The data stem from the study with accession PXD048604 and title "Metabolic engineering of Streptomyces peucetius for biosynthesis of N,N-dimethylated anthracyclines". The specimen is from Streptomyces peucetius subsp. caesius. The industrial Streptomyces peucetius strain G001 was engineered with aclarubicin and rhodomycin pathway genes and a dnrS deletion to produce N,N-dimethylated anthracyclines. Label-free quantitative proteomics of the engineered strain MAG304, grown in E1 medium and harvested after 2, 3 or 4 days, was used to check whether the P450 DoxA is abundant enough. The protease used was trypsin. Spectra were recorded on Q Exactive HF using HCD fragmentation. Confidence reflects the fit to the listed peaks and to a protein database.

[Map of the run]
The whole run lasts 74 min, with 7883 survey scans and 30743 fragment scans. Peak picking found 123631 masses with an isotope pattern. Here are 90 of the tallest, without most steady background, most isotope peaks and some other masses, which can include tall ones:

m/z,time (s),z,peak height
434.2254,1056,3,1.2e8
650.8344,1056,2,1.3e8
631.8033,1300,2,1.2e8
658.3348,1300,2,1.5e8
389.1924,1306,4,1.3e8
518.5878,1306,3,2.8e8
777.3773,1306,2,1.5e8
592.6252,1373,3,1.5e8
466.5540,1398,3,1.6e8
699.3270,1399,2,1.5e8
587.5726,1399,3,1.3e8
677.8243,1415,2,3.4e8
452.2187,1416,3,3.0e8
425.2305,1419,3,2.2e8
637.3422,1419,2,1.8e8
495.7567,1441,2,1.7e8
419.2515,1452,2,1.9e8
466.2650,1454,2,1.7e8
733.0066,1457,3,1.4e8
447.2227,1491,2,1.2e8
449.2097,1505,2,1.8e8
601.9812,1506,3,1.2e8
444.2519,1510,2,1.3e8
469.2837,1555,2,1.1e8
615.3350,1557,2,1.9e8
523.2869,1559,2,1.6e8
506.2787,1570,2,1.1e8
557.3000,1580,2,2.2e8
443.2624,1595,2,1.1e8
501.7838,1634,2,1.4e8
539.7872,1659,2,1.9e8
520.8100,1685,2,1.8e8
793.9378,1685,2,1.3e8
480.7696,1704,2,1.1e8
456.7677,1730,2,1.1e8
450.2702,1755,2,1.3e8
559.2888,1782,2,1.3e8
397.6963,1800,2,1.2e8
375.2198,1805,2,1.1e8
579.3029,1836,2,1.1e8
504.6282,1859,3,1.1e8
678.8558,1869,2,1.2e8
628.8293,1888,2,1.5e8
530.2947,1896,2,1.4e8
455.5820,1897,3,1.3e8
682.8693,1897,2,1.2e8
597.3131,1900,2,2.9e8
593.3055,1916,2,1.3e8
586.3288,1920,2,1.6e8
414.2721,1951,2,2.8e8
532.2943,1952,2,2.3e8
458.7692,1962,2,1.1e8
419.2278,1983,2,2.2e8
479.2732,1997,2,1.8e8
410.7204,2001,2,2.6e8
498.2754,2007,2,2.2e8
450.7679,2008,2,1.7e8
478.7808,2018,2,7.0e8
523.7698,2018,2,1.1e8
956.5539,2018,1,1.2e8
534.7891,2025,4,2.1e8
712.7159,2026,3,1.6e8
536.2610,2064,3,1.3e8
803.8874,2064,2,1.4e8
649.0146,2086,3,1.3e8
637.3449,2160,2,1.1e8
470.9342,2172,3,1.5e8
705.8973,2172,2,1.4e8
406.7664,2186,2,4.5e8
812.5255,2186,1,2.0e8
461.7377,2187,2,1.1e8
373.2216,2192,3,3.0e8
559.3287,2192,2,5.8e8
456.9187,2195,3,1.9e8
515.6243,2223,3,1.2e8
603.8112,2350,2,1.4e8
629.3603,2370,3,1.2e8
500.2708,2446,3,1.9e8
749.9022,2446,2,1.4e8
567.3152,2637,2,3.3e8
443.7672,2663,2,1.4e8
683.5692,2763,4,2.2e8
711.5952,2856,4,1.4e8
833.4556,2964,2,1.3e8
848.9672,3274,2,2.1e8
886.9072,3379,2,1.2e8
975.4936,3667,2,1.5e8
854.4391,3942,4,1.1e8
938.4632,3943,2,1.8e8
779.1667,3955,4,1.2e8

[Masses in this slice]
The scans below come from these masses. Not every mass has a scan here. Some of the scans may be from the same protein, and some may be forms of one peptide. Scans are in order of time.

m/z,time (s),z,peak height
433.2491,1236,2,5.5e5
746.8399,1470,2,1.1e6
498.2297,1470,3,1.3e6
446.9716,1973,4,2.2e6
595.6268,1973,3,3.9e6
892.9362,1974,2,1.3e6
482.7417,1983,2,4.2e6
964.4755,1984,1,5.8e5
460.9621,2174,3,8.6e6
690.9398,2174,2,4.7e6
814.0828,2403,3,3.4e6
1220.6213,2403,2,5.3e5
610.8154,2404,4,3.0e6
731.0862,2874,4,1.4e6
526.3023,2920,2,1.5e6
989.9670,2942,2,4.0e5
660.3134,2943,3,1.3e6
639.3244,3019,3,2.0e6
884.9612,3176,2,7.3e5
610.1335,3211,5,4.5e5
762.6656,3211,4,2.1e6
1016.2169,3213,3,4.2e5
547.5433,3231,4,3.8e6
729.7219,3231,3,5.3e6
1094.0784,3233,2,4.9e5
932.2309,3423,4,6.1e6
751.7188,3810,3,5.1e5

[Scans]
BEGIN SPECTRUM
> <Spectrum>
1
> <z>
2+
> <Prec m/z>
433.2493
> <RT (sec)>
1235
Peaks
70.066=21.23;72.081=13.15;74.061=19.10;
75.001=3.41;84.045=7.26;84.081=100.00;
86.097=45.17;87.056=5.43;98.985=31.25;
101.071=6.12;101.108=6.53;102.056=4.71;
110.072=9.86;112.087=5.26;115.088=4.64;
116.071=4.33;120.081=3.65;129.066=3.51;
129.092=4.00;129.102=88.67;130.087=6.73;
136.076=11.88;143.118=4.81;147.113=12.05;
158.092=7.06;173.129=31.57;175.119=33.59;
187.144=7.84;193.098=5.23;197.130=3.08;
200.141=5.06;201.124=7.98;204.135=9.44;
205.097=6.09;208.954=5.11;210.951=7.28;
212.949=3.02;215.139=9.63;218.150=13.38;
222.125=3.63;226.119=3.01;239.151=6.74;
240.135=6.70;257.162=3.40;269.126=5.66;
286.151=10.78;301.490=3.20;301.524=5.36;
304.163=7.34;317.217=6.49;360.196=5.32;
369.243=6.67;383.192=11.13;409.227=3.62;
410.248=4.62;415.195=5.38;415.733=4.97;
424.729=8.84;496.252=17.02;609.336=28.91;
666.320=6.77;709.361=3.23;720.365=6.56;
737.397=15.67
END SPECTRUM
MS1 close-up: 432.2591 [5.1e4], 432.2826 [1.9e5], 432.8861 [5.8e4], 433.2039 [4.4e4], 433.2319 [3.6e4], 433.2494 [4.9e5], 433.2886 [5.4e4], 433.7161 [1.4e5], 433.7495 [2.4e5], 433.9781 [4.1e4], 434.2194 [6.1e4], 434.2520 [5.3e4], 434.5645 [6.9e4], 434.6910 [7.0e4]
Match: KQLSSFR
Estimated probability: 0.99
Not ruled out: nothing close
Fragment assignments:
* 175.119 = y1
* 496.252 = y4
* 609.336 = y5
* 737.397 = y6
* 257.162 = b2
* 158.092 = y1-NH3
* 720.365 = y6-NH3
* 360.196 = y6-H2O++
* 239.151 = b2-H2O
* 240.135 = b2-NH3
* 101.108 = a1
* 84.045 = immonium Q-NH3
* 84.081 = immonium K-NH3
* 86.097 = immonium L/I
* 101.071 = immonium Q
* 112.087 = immonium R-NH3
* 120.081 = immonium F

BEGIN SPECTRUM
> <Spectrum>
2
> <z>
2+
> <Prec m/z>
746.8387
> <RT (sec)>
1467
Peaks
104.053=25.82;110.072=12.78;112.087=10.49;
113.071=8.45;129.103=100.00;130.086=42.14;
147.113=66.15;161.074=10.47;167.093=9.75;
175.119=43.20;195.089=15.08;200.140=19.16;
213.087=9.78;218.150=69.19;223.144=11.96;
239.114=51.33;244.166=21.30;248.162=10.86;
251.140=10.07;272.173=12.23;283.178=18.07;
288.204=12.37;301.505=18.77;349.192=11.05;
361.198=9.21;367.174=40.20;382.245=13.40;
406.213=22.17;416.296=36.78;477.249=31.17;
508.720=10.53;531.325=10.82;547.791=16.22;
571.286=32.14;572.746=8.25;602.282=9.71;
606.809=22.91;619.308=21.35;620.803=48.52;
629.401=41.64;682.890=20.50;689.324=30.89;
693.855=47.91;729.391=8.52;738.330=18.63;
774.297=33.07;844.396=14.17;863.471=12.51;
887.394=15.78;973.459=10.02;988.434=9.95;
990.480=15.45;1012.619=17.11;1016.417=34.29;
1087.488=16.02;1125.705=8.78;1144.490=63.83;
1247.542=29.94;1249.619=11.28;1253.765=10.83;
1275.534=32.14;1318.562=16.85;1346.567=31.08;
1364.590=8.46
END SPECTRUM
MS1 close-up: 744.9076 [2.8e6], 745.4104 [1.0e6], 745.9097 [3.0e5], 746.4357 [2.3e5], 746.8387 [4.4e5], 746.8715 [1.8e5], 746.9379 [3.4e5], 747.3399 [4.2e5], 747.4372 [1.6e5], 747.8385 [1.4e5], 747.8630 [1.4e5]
Match: DSGERNDLEAGMAK
Estimated probability: 0.99
Not ruled out: nothing close
Fragment assignments:
* 147.113 = y1
* 218.150 = y2
* 349.192 = y3
* 406.213 = y4
* 477.249 = y5
* 689.324 = y13++
* 774.297 = b7
* 887.394 = b8
* 1016.417 = b9
* 508.720 = b9++
* 1144.490 = b11
* 572.746 = b11++
* 1275.534 = b12
* 1346.567 = b13
* 129.103 = y1-H2O
* 130.086 = y1-NH3
* 200.140 = y2-H2O
* 988.434 = a9
* 1247.542 = a12
* 738.330 = precursor-NH3++
* 104.053 = immonium M
* 112.087 = immonium R-NH3
Likely also present: THQIGQVVPGKVTK [z=2] - b2 239.114, y2 248.162, b3 367.174, y6 629.401, b8 863.471, y10 1012.619, y11 1125.705, y12 1253.765

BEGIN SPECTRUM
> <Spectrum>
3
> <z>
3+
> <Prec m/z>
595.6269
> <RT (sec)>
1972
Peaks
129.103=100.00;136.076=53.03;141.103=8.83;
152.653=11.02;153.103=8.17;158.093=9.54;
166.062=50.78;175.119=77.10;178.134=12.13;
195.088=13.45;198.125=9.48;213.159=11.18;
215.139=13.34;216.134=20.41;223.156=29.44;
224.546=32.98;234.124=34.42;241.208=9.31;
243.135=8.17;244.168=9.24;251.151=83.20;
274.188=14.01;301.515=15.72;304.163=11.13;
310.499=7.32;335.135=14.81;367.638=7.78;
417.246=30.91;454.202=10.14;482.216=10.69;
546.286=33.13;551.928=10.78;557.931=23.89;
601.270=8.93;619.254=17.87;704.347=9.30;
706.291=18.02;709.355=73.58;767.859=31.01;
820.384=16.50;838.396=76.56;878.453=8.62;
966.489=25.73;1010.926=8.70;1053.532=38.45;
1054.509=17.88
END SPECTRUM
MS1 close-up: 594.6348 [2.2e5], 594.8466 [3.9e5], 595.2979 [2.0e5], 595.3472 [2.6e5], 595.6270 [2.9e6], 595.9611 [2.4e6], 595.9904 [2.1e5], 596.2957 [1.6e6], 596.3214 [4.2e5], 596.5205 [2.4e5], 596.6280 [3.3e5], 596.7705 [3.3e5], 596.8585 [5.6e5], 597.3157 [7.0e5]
Match: IHGGYGFSKEYEIER
Estimated probability: 0.99
Not ruled out: nothing close
Fragment assignments:
* 175.119 = y1
* 304.163 = y2
* 417.246 = y3
* 546.286 = y4
* 709.355 = y5
* 838.396 = y6
* 966.489 = y7
* 1053.532 = y8
* 767.859 = y13++
* 557.931 = y14+++
* 251.151 = b2
* 158.093 = y1-NH3
* 820.384 = y6-H2O
* 223.156 = a2
* 195.088 = int HG
* 198.125 = int SK-H2O
* 215.139 = int EI-CO
* 216.134 = int SK
* 243.135 = int EI
* 335.135 = int GGYG
* 136.076 = immonium Y

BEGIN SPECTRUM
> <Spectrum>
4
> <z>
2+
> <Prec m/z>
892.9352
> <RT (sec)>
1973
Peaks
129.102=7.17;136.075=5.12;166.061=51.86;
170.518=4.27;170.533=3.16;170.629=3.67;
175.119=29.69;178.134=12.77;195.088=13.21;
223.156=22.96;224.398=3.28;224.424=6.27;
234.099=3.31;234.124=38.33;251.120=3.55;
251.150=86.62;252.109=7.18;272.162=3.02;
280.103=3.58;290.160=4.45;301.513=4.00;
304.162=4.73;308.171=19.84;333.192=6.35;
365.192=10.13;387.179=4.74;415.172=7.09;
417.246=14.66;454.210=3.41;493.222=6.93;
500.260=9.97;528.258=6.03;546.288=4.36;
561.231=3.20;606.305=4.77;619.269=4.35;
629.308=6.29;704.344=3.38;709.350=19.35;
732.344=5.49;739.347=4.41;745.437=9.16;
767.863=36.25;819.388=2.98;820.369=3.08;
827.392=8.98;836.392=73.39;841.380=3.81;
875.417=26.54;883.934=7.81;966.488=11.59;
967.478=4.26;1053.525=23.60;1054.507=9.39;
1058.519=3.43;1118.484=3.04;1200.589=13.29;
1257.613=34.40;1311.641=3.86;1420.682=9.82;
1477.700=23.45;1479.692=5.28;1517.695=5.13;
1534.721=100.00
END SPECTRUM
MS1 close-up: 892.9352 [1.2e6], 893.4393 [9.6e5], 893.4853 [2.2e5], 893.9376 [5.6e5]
The same neutral mass as scan 3, in a different charge state and at about the same time. The peaks in common include scan 3's y1, y2, y3, y4, y5, y7, y8 and y13++.
Match: IHGGYGFSKEYEIER
Estimated probability: 0.99
Not ruled out: nothing close
Fragment assignments:
* 175.119 = y1
* 304.162 = y2
* 417.246 = y3
* 546.288 = y4
* 709.350 = y5
* 966.488 = y7
* 1053.525 = y8
* 1200.589 = y9
* 1257.613 = y10
* 629.308 = y10++
* 1420.682 = y11
* 1477.700 = y12
* 739.347 = y12++
* 1534.721 = y13
* 767.863 = y13++
* 836.392 = y14++
* 251.150 = b2
* 308.171 = b3
* 365.192 = b4
* 528.258 = b5
* 732.344 = b7
* 819.388 = b8
* 1517.695 = y13-NH3
* 827.392 = y14-H2O++
* 290.160 = b3-H2O
* 223.156 = a2
* 500.260 = a5
* 883.934 = precursor-H2O++
* 195.088 = int HG
* 252.109 = int HGG
* 415.172 = int HGGY
* 136.075 = immonium Y

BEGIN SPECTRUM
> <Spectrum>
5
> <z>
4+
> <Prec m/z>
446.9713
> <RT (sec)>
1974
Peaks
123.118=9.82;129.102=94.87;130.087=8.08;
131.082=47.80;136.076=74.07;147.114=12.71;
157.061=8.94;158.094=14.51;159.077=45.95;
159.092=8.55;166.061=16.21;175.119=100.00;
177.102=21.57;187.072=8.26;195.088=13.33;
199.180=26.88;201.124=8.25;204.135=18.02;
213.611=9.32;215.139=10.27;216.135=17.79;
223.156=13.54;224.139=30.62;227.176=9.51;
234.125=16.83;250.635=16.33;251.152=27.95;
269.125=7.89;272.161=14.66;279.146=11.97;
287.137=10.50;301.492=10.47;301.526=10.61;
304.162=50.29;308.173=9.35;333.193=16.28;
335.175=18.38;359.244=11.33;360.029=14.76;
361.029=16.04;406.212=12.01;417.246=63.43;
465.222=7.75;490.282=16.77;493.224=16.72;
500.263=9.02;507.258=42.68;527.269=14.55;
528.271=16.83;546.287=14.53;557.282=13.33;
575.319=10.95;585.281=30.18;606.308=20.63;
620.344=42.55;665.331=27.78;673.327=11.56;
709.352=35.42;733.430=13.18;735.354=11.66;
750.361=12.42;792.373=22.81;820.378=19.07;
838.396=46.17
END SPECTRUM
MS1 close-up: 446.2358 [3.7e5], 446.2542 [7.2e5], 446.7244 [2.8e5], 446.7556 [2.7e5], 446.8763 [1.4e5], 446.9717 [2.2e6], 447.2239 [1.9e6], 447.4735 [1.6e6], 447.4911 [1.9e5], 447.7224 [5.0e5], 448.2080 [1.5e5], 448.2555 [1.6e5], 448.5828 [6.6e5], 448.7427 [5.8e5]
Same neutral mass as scan 4, in a different charge state and at about the same time. The peaks in common include that scan's b2, b3, y1, y2, y3, y4 and y5.
Match: IHGGYGFSKEYEIER
Estimated probability: 0.99
Not ruled out: nothing close
Fragment assignments:
* 175.119 = y1
* 304.162 = y2
* 417.246 = y3
* 546.287 = y4
* 709.352 = y5
* 838.396 = y6
* 527.269 = y8++
* 251.152 = b2
* 308.173 = b3
* 585.281 = b6
* 158.094 = y1-NH3
* 287.137 = y2-NH3
* 528.271 = y4-H2O
* 820.378 = y6-H2O
* 223.156 = a2
* 557.282 = a6
* 136.076 = immonium Y
Likely also present: SAIITAMGK [z=2] - y1 147.114, b2 159.077, y2 204.135, b3 272.161, y3 335.175, y4 406.212, y5 507.258, y6 620.344, y7 733.430

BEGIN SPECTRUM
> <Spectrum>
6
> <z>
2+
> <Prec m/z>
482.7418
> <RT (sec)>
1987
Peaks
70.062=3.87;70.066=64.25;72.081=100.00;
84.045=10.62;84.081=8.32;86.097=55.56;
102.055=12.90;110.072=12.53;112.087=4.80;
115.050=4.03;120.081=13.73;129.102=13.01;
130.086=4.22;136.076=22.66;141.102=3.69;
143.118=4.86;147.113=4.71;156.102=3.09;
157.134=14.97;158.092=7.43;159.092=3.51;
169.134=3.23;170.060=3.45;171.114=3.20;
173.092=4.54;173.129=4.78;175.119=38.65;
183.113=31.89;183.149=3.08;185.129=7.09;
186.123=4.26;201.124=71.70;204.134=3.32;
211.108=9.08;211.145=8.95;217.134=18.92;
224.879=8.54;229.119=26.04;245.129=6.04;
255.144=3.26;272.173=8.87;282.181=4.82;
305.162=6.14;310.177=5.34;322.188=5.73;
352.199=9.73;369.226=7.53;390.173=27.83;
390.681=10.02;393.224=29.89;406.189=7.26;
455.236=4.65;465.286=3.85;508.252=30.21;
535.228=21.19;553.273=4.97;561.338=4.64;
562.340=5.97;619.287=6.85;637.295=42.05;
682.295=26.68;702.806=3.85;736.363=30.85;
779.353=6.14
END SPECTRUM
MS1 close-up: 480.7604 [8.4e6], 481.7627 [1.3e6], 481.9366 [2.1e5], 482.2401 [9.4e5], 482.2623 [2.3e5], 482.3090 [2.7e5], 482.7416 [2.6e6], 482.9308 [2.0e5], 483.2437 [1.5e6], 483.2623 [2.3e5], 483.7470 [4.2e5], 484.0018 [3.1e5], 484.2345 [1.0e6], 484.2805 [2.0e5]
Match: EVVEDAFR
Estimated probability: 0.99
Not ruled out: nothing close
Fragment assignments:
* 175.119 = y1
* 322.188 = y2
* 393.224 = y3
* 508.252 = y4
* 637.295 = y5
* 736.363 = y6
* 229.119 = b2
* 158.092 = y1-NH3
* 305.162 = y2-NH3
* 619.287 = y5-H2O
* 211.108 = b2-H2O
* 310.177 = b3-H2O
* 102.055 = a1
* 201.124 = a2
* 72.081 = immonium V
* 84.045 = immonium E-H2O
* 112.087 = immonium R-NH3
* 120.081 = immonium F

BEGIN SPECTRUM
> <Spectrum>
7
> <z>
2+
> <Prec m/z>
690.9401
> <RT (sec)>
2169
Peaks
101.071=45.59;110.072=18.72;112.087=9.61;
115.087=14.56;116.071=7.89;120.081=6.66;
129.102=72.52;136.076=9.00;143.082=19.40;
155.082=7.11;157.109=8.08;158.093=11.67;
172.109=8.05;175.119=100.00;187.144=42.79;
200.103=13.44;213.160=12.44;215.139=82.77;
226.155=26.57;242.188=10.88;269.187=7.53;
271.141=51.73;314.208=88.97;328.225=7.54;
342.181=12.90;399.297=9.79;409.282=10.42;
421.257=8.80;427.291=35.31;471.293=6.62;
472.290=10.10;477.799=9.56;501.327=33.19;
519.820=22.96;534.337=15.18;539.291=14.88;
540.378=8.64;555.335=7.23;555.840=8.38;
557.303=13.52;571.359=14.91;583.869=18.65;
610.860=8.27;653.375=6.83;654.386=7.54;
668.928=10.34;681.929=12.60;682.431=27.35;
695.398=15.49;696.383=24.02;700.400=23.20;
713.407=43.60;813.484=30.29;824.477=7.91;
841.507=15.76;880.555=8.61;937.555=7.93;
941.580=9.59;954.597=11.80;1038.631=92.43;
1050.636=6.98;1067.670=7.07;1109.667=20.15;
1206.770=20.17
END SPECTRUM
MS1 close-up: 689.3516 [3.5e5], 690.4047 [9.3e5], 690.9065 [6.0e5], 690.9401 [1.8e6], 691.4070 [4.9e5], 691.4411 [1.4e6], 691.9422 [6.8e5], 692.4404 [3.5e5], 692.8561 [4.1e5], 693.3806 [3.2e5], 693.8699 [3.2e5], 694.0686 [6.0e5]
Match: TLVLLKPDAVRR
Estimated probability: 0.99
Not ruled out: nothing close
Fragment assignments:
* 175.119 = y1
* 501.327 = y4
* 713.407 = y6
* 841.507 = y7
* 421.257 = y7++
* 954.597 = y8
* 477.799 = y8++
* 1067.670 = y9
* 534.337 = y9++
* 583.869 = y10++
* 215.139 = b2
* 314.208 = b3
* 427.291 = b4
* 540.378 = b5
* 880.555 = b8
* 1050.636 = b10
* 1206.770 = b11
* 157.109 = y1-H2O
* 158.093 = y1-NH3
* 695.398 = y6-H2O
* 696.383 = y6-NH3
* 824.477 = y7-NH3
* 937.555 = y8-NH3
* 409.282 = b4-H2O
* 187.144 = a2
* 399.297 = a4
* 681.929 = precursor-H2O++
* 682.431 = precursor-NH3++
* 213.160 = int LV
* 226.155 = int KP
* 242.188 = int LK
* 539.291 = int PDAVR
* 112.087 = immonium R-NH3

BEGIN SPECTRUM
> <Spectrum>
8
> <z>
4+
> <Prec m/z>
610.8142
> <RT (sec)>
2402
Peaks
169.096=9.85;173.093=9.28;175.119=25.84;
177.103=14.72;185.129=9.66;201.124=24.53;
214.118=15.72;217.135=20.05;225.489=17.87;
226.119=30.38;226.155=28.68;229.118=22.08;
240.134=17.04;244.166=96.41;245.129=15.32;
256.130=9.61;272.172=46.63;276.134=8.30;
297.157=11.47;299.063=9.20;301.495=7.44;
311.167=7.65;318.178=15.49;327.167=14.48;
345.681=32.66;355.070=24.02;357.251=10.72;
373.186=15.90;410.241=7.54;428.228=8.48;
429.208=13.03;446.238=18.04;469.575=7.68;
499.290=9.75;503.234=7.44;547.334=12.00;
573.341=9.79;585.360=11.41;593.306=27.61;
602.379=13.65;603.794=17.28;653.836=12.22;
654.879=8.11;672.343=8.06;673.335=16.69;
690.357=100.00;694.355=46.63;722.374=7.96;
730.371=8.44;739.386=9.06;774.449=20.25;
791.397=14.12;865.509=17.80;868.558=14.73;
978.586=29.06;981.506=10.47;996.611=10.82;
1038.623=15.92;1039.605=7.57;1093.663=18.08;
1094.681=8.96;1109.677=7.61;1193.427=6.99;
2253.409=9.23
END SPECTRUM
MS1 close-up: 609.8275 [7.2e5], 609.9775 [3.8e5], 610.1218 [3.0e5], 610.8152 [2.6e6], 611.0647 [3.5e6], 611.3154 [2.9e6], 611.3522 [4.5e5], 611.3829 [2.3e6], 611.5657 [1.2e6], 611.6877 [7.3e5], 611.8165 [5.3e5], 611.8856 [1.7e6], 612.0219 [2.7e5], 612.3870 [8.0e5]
Match: AIKDTPEHWQVTATATPFQGNK
Estimated probability: 0.90
Not ruled out: nothing close
Fragment assignments:
* 318.178 = y3
* 446.238 = y4
* 593.306 = y5
* 297.157 = y5++
* 690.357 = y6
* 345.681 = y6++
* 791.397 = y7
* 185.129 = b2
* 603.794 = b10++
* 469.575 = b12+++
* 739.386 = b13++
* 428.228 = y4-H2O
* 429.208 = y4-NH3
* 673.335 = y6-NH3
* 410.241 = b4-H2O
* 730.371 = b13-H2O++
* 373.186 = int PFQ

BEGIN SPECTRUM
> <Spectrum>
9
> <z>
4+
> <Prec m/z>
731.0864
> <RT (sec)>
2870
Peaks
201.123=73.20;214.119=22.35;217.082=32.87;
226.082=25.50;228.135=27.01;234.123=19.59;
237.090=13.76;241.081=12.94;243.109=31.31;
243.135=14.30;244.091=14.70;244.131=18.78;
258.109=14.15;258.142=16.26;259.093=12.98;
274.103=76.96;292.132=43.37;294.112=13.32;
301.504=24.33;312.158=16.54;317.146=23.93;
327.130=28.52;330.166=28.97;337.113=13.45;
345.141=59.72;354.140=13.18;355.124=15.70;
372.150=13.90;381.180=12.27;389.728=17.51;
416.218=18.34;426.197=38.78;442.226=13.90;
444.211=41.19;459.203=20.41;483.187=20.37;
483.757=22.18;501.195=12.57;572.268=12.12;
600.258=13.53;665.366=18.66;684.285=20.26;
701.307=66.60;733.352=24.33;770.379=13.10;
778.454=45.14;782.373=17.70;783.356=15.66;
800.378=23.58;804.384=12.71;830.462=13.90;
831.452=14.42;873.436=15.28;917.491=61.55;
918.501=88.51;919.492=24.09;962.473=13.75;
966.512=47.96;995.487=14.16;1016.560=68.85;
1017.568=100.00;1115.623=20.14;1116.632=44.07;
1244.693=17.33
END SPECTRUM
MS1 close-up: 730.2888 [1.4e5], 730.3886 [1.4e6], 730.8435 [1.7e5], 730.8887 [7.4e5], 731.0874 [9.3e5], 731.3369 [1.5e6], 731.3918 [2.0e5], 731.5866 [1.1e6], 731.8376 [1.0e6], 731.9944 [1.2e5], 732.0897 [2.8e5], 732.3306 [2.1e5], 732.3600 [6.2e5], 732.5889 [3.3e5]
Match: none found

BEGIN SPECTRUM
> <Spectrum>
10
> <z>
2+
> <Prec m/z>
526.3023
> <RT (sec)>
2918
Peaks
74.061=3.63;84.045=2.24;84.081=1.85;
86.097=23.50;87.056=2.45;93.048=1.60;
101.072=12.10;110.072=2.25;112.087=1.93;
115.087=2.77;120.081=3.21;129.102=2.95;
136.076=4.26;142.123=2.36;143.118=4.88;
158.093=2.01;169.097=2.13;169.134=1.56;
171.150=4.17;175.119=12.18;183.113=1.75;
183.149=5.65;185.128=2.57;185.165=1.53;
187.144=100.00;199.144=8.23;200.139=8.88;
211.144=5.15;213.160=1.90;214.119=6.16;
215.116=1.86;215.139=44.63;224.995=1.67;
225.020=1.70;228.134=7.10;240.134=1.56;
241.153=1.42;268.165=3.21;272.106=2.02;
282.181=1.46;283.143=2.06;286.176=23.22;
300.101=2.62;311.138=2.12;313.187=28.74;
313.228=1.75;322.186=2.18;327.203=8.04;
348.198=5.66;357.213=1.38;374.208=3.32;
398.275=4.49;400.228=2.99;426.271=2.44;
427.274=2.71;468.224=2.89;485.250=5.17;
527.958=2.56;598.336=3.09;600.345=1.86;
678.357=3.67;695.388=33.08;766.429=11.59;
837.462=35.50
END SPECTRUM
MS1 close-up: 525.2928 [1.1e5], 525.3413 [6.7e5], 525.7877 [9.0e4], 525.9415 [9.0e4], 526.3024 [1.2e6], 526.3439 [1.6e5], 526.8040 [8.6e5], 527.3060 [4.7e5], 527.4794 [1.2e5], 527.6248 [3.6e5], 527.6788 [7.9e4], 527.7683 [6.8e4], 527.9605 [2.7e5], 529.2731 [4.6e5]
Match: TLAAPIYFR
Estimated probability: 0.99
Not ruled out: nothing close
Fragment assignments:
* 175.119 = y1
* 322.186 = y2
* 485.250 = y3
* 598.336 = y4
* 695.388 = y5
* 348.198 = y5++
* 766.429 = y6
* 837.462 = y7
* 215.139 = b2
* 286.176 = b3
* 357.213 = b4
* 158.093 = y1-NH3
* 468.224 = y3-NH3
* 678.357 = y5-NH3
* 268.165 = b3-H2O
* 74.061 = a1
* 187.144 = a2
* 169.097 = int AP
* 183.149 = int PI-CO
* 185.128 = int LA
* 211.144 = int PI
* 240.134 = int AAP
* 282.181 = int API
* 283.143 = int YF-CO
* 311.138 = int YF
* 374.208 = int PIY
* 86.097 = immonium L/I
* 112.087 = immonium R-NH3
* 120.081 = immonium F
* 136.076 = immonium Y

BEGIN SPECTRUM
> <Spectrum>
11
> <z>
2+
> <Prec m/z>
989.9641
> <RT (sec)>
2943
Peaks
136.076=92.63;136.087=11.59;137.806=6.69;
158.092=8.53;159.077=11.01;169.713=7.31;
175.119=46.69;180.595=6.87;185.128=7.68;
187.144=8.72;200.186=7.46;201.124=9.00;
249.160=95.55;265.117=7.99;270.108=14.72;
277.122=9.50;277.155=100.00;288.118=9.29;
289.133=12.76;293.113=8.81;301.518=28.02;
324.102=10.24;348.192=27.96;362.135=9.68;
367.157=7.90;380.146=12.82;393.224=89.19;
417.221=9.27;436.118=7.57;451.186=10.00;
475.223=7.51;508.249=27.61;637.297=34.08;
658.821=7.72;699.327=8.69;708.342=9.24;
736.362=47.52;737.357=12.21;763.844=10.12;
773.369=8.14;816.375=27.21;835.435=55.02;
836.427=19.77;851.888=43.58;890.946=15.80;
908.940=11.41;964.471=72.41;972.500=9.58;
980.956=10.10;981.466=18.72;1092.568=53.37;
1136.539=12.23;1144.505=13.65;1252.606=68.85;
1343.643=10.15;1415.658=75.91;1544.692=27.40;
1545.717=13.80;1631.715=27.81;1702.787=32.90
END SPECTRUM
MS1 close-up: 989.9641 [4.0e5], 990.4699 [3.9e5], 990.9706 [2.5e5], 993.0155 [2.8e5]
Compared with scan 6, the neutral mass is about 1014.44 Da heavier. Recurring here: scan 6's y1, y3, y4, y5 and y6.
Match: YLASEYC(+57.02)KEVVEDAFR
Estimated probability: 0.99
Not ruled out: nothing close
Fragment assignments:
* 175.119 = y1
* 393.224 = y3
* 508.249 = y4
* 637.297 = y5
* 736.362 = y6
* 835.435 = y7
* 964.471 = y8
* 1092.568 = y9
* 1252.606 = y10
* 1415.658 = y11
* 708.342 = y11++
* 1544.692 = y12
* 1631.715 = y13
* 816.375 = y13++
* 1702.787 = y14
* 851.888 = y14++
* 277.155 = b2
* 348.192 = b3
* 1144.505 = b9
* 158.092 = y1-NH3
* 699.327 = y11-H2O++
* 763.844 = y12-H2O++
* 417.221 = b4-H2O
* 249.160 = a2
* 980.956 = precursor-H2O++
* 981.466 = precursor-NH3++
* 159.077 = int AS
* 185.128 = int LA
* 265.117 = int EY-CO
* 270.108 = int ASE-H2O
* 288.118 = int ASE
* 289.133 = int C(+57.02)K
* 293.113 = int EY
* 324.102 = int YC(+57.02)
* 362.135 = int SEY-H2O
* 380.146 = int SEY
* 451.186 = int ASEY
* 136.076 = immonium Y

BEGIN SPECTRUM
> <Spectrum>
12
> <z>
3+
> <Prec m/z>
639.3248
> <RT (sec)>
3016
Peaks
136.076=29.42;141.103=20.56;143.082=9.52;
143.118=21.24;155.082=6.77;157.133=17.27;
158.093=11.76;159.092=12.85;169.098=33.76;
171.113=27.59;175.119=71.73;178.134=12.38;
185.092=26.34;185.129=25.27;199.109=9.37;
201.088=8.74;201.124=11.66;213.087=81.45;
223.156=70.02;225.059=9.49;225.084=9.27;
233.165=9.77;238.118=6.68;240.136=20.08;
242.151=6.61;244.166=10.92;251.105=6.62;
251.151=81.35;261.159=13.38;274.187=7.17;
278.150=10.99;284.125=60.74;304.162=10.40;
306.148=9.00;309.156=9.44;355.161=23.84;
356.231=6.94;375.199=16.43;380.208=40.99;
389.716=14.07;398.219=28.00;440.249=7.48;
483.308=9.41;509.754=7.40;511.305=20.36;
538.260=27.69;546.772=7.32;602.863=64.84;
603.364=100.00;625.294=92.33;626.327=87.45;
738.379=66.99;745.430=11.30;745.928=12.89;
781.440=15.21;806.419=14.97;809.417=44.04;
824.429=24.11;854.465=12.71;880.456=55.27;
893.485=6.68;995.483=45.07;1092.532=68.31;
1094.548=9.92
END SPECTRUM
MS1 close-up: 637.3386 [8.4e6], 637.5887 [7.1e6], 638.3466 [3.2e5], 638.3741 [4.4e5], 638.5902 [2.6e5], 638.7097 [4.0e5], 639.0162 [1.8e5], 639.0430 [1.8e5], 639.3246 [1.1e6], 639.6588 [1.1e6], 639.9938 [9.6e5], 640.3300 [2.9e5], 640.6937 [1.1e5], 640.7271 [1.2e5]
Match: HIFIDPTPDAALSYAER
Estimated probability: 0.99
Not ruled out: nothing close
Fragment assignments:
* 175.119 = y1
* 304.162 = y2
* 375.199 = y3
* 538.260 = y4
* 625.294 = y5
* 738.379 = y6
* 809.417 = y7
* 880.456 = y8
* 995.483 = y9
* 1092.532 = y10
* 546.772 = y10++
* 251.151 = b2
* 398.219 = b3
* 511.305 = b4
* 626.327 = b5
* 824.429 = b7
* 158.093 = y1-NH3
* 380.208 = b3-H2O
* 806.419 = b7-H2O
* 509.754 = b9-H2O++
* 223.156 = a2
* 483.308 = a4
* 143.082 = int AA
* 157.133 = int AL-CO
* 171.113 = int PT-CO
* 185.092 = int DP-CO
* 185.129 = int AL
* 199.109 = int PT
* 201.088 = int AE
* 201.124 = int LS
* 213.087 = int DP
* 233.165 = int IF-CO
* 251.105 = int SY
* 261.159 = int IF
* 284.125 = int PDA
* 355.161 = int PDAA
* 136.076 = immonium Y

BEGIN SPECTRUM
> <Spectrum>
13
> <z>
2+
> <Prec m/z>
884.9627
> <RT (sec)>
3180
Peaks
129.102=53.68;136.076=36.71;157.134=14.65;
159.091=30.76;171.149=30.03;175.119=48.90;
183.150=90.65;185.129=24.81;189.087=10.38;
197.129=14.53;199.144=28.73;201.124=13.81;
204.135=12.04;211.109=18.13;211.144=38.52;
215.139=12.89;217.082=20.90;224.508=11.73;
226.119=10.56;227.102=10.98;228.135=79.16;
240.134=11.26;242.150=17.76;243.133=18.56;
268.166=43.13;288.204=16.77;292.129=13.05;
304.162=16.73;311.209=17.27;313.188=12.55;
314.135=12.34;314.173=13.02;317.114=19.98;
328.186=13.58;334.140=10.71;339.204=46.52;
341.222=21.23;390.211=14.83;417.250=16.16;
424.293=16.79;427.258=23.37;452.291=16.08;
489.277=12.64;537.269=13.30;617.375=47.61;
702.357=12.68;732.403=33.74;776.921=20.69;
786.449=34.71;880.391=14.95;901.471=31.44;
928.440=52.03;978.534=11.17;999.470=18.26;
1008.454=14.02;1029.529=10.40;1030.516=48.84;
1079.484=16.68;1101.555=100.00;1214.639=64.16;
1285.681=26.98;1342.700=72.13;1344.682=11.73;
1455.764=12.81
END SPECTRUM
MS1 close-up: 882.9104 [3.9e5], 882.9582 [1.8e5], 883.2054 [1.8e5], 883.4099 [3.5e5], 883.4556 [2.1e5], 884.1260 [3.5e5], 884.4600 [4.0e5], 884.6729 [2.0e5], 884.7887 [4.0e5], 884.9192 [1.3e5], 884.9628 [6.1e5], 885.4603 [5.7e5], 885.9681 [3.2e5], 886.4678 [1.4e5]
Match: SEPLGALAEDQQLLER
Estimated probability: 0.99
Not ruled out: nothing close
Fragment assignments:
* 175.119 = y1
* 304.162 = y2
* 417.250 = y3
* 786.449 = y6
* 901.471 = y7
* 1030.516 = y8
* 1101.555 = y9
* 1214.639 = y10
* 1285.681 = y11
* 1342.700 = y12
* 776.921 = y14++
* 217.082 = b2
* 314.135 = b3
* 537.269 = b6-H2O
* 189.087 = a2
* 242.150 = int LGA
* 268.166 = int PLG
* 313.188 = int GALA
* 314.173 = int LAE
* 339.204 = int PLGA

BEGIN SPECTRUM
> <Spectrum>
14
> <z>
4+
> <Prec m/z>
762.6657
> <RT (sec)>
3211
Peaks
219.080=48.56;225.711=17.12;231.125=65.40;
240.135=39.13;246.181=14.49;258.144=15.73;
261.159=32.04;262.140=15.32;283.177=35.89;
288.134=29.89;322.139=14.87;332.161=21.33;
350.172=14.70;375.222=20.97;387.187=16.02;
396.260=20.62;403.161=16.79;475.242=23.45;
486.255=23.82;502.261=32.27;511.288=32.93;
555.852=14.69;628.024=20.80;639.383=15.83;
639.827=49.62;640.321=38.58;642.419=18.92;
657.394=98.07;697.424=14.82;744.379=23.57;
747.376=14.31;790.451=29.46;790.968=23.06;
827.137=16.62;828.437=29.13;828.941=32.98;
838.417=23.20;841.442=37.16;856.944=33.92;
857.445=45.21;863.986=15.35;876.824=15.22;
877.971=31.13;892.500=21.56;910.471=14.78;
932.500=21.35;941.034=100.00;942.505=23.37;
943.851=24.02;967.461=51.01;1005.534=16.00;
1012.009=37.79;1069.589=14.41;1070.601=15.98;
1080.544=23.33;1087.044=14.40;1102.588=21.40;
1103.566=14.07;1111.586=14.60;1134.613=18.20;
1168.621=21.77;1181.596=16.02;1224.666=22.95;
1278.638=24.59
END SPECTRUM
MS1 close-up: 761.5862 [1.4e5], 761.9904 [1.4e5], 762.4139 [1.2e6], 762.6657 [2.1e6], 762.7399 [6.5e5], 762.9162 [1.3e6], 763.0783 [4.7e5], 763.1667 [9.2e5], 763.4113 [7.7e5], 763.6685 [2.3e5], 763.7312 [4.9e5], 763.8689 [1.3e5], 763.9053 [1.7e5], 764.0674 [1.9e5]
Match: SMTTFLVEKEPGFGEVRPGLTIPGKIDK at M+1
Estimated probability: 0.90
Not ruled out: nothing close
Fragment assignments:
* 262.140 = y2
* 375.222 = y3
* 657.394 = y6
* 697.424 = y13++
* 790.451 = y15++
* 863.986 = y16++
* 892.500 = y17++
* 941.034 = y18++
* 1069.589 = y20++
* 827.137 = y23+++
* 219.080 = b2
* 639.383 = y6-H2O
* 403.161 = b4-H2O
* 283.177 = int PGK
* 332.161 = int TTF-H2O
* 350.172 = int TTF
* 387.187 = int EKE
* 396.260 = int IPGK
* 486.255 = int VEKE
* 511.288 = int PGKID

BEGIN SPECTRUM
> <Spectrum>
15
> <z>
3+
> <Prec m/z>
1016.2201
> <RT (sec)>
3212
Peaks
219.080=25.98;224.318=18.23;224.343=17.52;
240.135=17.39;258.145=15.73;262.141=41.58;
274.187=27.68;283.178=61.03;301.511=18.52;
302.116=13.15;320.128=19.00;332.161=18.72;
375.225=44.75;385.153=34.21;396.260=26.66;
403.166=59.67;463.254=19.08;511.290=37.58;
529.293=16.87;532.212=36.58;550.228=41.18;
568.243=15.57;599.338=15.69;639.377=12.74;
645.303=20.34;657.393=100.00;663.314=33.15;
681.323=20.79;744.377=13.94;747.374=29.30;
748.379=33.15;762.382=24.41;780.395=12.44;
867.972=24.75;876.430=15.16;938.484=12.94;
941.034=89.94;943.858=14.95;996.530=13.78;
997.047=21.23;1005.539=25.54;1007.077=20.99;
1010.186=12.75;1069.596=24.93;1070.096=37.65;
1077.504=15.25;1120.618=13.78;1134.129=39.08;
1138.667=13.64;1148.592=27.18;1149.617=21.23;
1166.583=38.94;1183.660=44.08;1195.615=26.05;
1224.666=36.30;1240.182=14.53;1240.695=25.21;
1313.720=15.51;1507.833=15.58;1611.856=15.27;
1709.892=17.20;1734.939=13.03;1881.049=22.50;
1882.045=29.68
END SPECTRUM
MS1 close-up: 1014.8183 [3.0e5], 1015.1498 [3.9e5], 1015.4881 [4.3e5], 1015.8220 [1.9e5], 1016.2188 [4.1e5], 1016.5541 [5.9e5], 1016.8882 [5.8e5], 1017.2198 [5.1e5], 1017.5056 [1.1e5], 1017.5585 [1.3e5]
Match: SMTTFLVEKEPGFGEVRPGLTIPGKIDK
Estimated probability: 0.90
Not ruled out: nothing close
Fragment assignments:
* 262.141 = y2
* 375.225 = y3
* 657.393 = y6
* 1138.667 = y11
* 1881.049 = y18
* 941.034 = y18++
* 1005.539 = y19++
* 1069.596 = y20++
* 1134.129 = y21++
* 1183.660 = y22++
* 1240.182 = y23++
* 1313.720 = y24++
* 219.080 = b2
* 320.128 = b3
* 568.243 = b5
* 681.323 = b6
* 780.395 = b7
* 1166.583 = b10
* 1195.615 = b22++
* 639.377 = y6-H2O
* 996.530 = y19-H2O++
* 997.047 = y19-NH3++
* 302.116 = b3-H2O
* 403.166 = b4-H2O
* 550.228 = b5-H2O
* 663.314 = b6-H2O
* 762.382 = b7-H2O
* 240.135 = int EK-H2O
* 258.145 = int EK
* 283.178 = int PGK
* 396.260 = int IPGK
* 463.254 = int TTFL
* 511.290 = int PGKID
* 1070.096 = y20++ isotope
* 1882.045 = y18 isotope

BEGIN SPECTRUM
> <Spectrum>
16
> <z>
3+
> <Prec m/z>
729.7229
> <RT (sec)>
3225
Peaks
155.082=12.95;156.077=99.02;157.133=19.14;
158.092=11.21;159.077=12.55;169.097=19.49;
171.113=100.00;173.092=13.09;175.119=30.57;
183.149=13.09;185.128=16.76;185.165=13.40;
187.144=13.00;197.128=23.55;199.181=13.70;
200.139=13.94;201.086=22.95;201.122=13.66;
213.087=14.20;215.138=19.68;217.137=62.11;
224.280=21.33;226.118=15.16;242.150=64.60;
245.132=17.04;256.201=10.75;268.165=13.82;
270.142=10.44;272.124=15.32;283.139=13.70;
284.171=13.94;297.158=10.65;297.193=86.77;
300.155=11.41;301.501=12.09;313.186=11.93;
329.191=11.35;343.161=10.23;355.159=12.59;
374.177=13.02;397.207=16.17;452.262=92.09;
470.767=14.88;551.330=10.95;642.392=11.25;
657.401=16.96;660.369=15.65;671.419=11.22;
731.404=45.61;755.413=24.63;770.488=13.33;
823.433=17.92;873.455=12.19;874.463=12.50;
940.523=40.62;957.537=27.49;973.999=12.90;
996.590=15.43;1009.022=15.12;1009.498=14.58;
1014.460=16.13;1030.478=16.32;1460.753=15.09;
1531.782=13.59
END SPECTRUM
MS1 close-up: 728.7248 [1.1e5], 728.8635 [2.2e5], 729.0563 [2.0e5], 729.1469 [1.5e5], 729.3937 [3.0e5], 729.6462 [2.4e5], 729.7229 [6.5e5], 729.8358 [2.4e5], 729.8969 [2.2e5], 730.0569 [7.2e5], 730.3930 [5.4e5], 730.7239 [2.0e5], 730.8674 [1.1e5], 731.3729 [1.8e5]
Match: AVAAETLADAYDKLGFVPAKH
Estimated probability: 0.99
Not ruled out: nothing close
Fragment assignments:
* 156.077 = y1
* 284.171 = y2
* 452.262 = y4
* 551.330 = y5
* 755.413 = y7
* 996.590 = y9
* 1460.753 = y13
* 1531.782 = y14
* 873.455 = y16++
* 1009.022 = y19++
* 171.113 = b2
* 242.150 = b3
* 313.186 = b4
* 268.165 = int VPA
* 272.124 = int AAE
* 297.193 = int PAK
* 300.155 = int LAD

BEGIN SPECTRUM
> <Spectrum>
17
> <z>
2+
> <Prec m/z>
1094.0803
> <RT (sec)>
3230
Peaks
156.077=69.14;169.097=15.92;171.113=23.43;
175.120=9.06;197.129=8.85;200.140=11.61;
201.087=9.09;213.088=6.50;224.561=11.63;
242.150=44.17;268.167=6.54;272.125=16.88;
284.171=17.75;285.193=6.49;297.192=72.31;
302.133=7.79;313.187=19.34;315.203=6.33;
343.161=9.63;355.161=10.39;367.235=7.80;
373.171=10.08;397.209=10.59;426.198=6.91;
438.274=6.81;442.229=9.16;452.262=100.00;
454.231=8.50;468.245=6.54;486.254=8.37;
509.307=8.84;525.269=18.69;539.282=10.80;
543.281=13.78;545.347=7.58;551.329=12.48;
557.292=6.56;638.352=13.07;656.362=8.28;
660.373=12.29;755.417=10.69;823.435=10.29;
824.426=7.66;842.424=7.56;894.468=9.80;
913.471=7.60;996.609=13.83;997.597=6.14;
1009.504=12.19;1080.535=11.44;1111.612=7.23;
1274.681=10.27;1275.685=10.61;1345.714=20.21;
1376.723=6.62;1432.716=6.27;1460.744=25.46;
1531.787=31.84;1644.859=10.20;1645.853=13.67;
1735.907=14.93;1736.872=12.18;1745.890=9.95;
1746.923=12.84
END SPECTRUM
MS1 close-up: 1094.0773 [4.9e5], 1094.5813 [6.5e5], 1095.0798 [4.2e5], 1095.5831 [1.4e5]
Same neutral mass as scan 16, in a different charge state and at about the same time. Recurring here: that scan's y1, y2, y4, y5, y7, y9, y13 and y14.
Match: AVAAETLADAYDKLGFVPAKH
Estimated probability: 0.99
Not ruled out: nothing close
Fragment assignments:
* 156.077 = y1
* 284.171 = y2
* 452.262 = y4
* 551.329 = y5
* 755.417 = y7
* 996.609 = y9
* 1111.612 = y10
* 1274.681 = y11
* 1345.714 = y12
* 1460.744 = y13
* 1531.787 = y14
* 1644.859 = y15
* 1745.890 = y16
* 171.113 = b2
* 242.150 = b3
* 313.187 = b4
* 442.229 = b5
* 543.281 = b6
* 656.362 = b7
* 842.424 = b9
* 913.471 = b10
* 1432.716 = b14
* 1735.907 = b17
* 525.269 = b6-H2O
* 638.352 = b7-H2O
* 824.426 = b9-H2O
* 285.193 = a4
* 169.097 = int PA
* 197.129 = int VP
* 200.140 = int AK
* 201.087 = int AE
* 268.167 = int VPA
* 272.125 = int AAE
* 297.192 = int PAK
* 302.133 = int AET
* 373.171 = int AAET
* 1275.685 = y11 isotope
* 1645.853 = y15 isotope

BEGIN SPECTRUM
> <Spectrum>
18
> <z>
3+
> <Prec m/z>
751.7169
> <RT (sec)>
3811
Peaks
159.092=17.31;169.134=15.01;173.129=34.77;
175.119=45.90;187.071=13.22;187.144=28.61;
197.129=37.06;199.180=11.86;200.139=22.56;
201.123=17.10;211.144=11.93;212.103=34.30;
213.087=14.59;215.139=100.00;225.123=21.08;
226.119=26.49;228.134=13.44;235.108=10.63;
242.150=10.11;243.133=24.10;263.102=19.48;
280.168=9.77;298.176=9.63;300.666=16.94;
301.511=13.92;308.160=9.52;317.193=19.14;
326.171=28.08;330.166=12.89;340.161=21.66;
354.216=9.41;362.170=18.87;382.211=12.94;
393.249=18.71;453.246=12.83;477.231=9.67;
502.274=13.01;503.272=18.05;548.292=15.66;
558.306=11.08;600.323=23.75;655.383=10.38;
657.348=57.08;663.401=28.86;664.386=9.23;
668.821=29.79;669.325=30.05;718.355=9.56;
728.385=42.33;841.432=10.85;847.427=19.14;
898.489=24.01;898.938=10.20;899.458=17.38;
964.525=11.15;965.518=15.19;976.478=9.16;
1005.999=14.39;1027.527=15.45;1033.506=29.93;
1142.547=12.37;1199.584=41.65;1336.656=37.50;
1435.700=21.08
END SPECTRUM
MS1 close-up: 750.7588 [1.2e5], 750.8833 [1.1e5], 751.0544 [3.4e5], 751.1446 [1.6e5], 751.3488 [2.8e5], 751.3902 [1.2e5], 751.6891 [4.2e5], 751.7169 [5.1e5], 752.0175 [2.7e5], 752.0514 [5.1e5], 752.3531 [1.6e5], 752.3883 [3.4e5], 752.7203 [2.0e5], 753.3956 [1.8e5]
Match: ELTIDFVVHGDEGLAGPWAAR
Estimated probability: 0.99
Not ruled out: nothing close
Fragment assignments:
* 175.119 = y1
* 317.193 = y3
* 503.272 = y4
* 600.323 = y5
* 300.666 = y5++
* 657.348 = y6
* 728.385 = y7
* 898.489 = y9
* 1027.527 = y10
* 1142.547 = y11
* 1199.584 = y12
* 1336.656 = y13
* 668.821 = y13++
* 1435.700 = y14
* 718.355 = y14++
* 841.432 = y16++
* 898.938 = y17++
* 1005.999 = y19++
* 243.133 = b2
* 225.123 = b2-H2O
* 326.171 = b3-H2O
* 669.325 = b12-H2O++
* 215.139 = a2
* 187.071 = int EG
* 226.119 = int AGP
* 235.108 = int DF-CO
* 242.150 = int GLA
* 263.102 = int DF
* 330.166 = int TID
* 362.170 = int DFV
* 477.231 = int TIDF
* 159.092 = immonium W

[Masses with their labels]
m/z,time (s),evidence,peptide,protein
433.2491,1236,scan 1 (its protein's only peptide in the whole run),KQLSSFR,Amino acid ABC transporter permease (A0ABY6IBF1) (rests on one peptide)
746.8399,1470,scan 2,DSGERNDLEAGMAK,Acyl-CoA dehydrogenase family protein (A0ABY6IES5)
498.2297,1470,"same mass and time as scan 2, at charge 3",DSGERNDLEAGMAK,Acyl-CoA dehydrogenase family protein (A0ABY6IES5)
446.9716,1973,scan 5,IHGGYGFSKEYEIER,Acyl-CoA dehydrogenase family protein (A0ABY6IES5)
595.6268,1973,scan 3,IHGGYGFSKEYEIER,Acyl-CoA dehydrogenase family protein (A0ABY6IES5)
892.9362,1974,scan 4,IHGGYGFSKEYEIER,Acyl-CoA dehydrogenase family protein (A0ABY6IES5)
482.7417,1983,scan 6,EVVEDAFR,Acyl-CoA dehydrogenase family protein (A0ABY6IES5)
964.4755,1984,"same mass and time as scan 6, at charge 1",EVVEDAFR,Acyl-CoA dehydrogenase family protein (A0ABY6IES5)
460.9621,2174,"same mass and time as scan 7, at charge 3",TLVLLKPDAVRR,-
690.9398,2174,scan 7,TLVLLKPDAVRR,-
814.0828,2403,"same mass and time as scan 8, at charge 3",AIKDTPEHWQVTATATPFQGNK,-
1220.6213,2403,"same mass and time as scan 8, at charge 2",AIKDTPEHWQVTATATPFQGNK,-
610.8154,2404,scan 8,AIKDTPEHWQVTATATPFQGNK,-
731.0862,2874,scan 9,unassigned,-
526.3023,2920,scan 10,TLAAPIYFR,-
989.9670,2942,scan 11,YLASEYC(+57.02)KEVVEDAFR,Acyl-CoA dehydrogenase family protein (A0ABY6IES5)
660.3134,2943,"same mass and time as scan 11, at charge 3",YLASEYC(+57.02)KEVVEDAFR,Acyl-CoA dehydrogenase family protein (A0ABY6IES5)
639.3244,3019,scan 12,HIFIDPTPDAALSYAER,-
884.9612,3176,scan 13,SEPLGALAEDQQLLER,-
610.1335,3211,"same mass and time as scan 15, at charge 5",SMTTFLVEKEPGFGEVRPGLTIPGKIDK,Acyl-CoA dehydrogenase family protein (A0ABY6IES5)
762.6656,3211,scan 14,SMTTFLVEKEPGFGEVRPGLTIPGKIDK at M+1,Acyl-CoA dehydrogenase family protein (A0ABY6IES5)
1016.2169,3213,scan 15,SMTTFLVEKEPGFGEVRPGLTIPGKIDK,Acyl-CoA dehydrogenase family protein (A0ABY6IES5)
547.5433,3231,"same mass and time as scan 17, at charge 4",AVAAETLADAYDKLGFVPAKH,-
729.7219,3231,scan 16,AVAAETLADAYDKLGFVPAKH,-
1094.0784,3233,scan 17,AVAAETLADAYDKLGFVPAKH,-
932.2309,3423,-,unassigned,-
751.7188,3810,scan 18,ELTIDFVVHGDEGLAGPWAAR,-

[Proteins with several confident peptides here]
- Scans 2, 3, 4, 5, 6, 11, 14 and 15: 5 peptides of Acyl-CoA dehydrogenase family protein (OGH68_31125, A0ABY6IES5). These scans cover residues 189-216 and 323-367 of its 401 residues.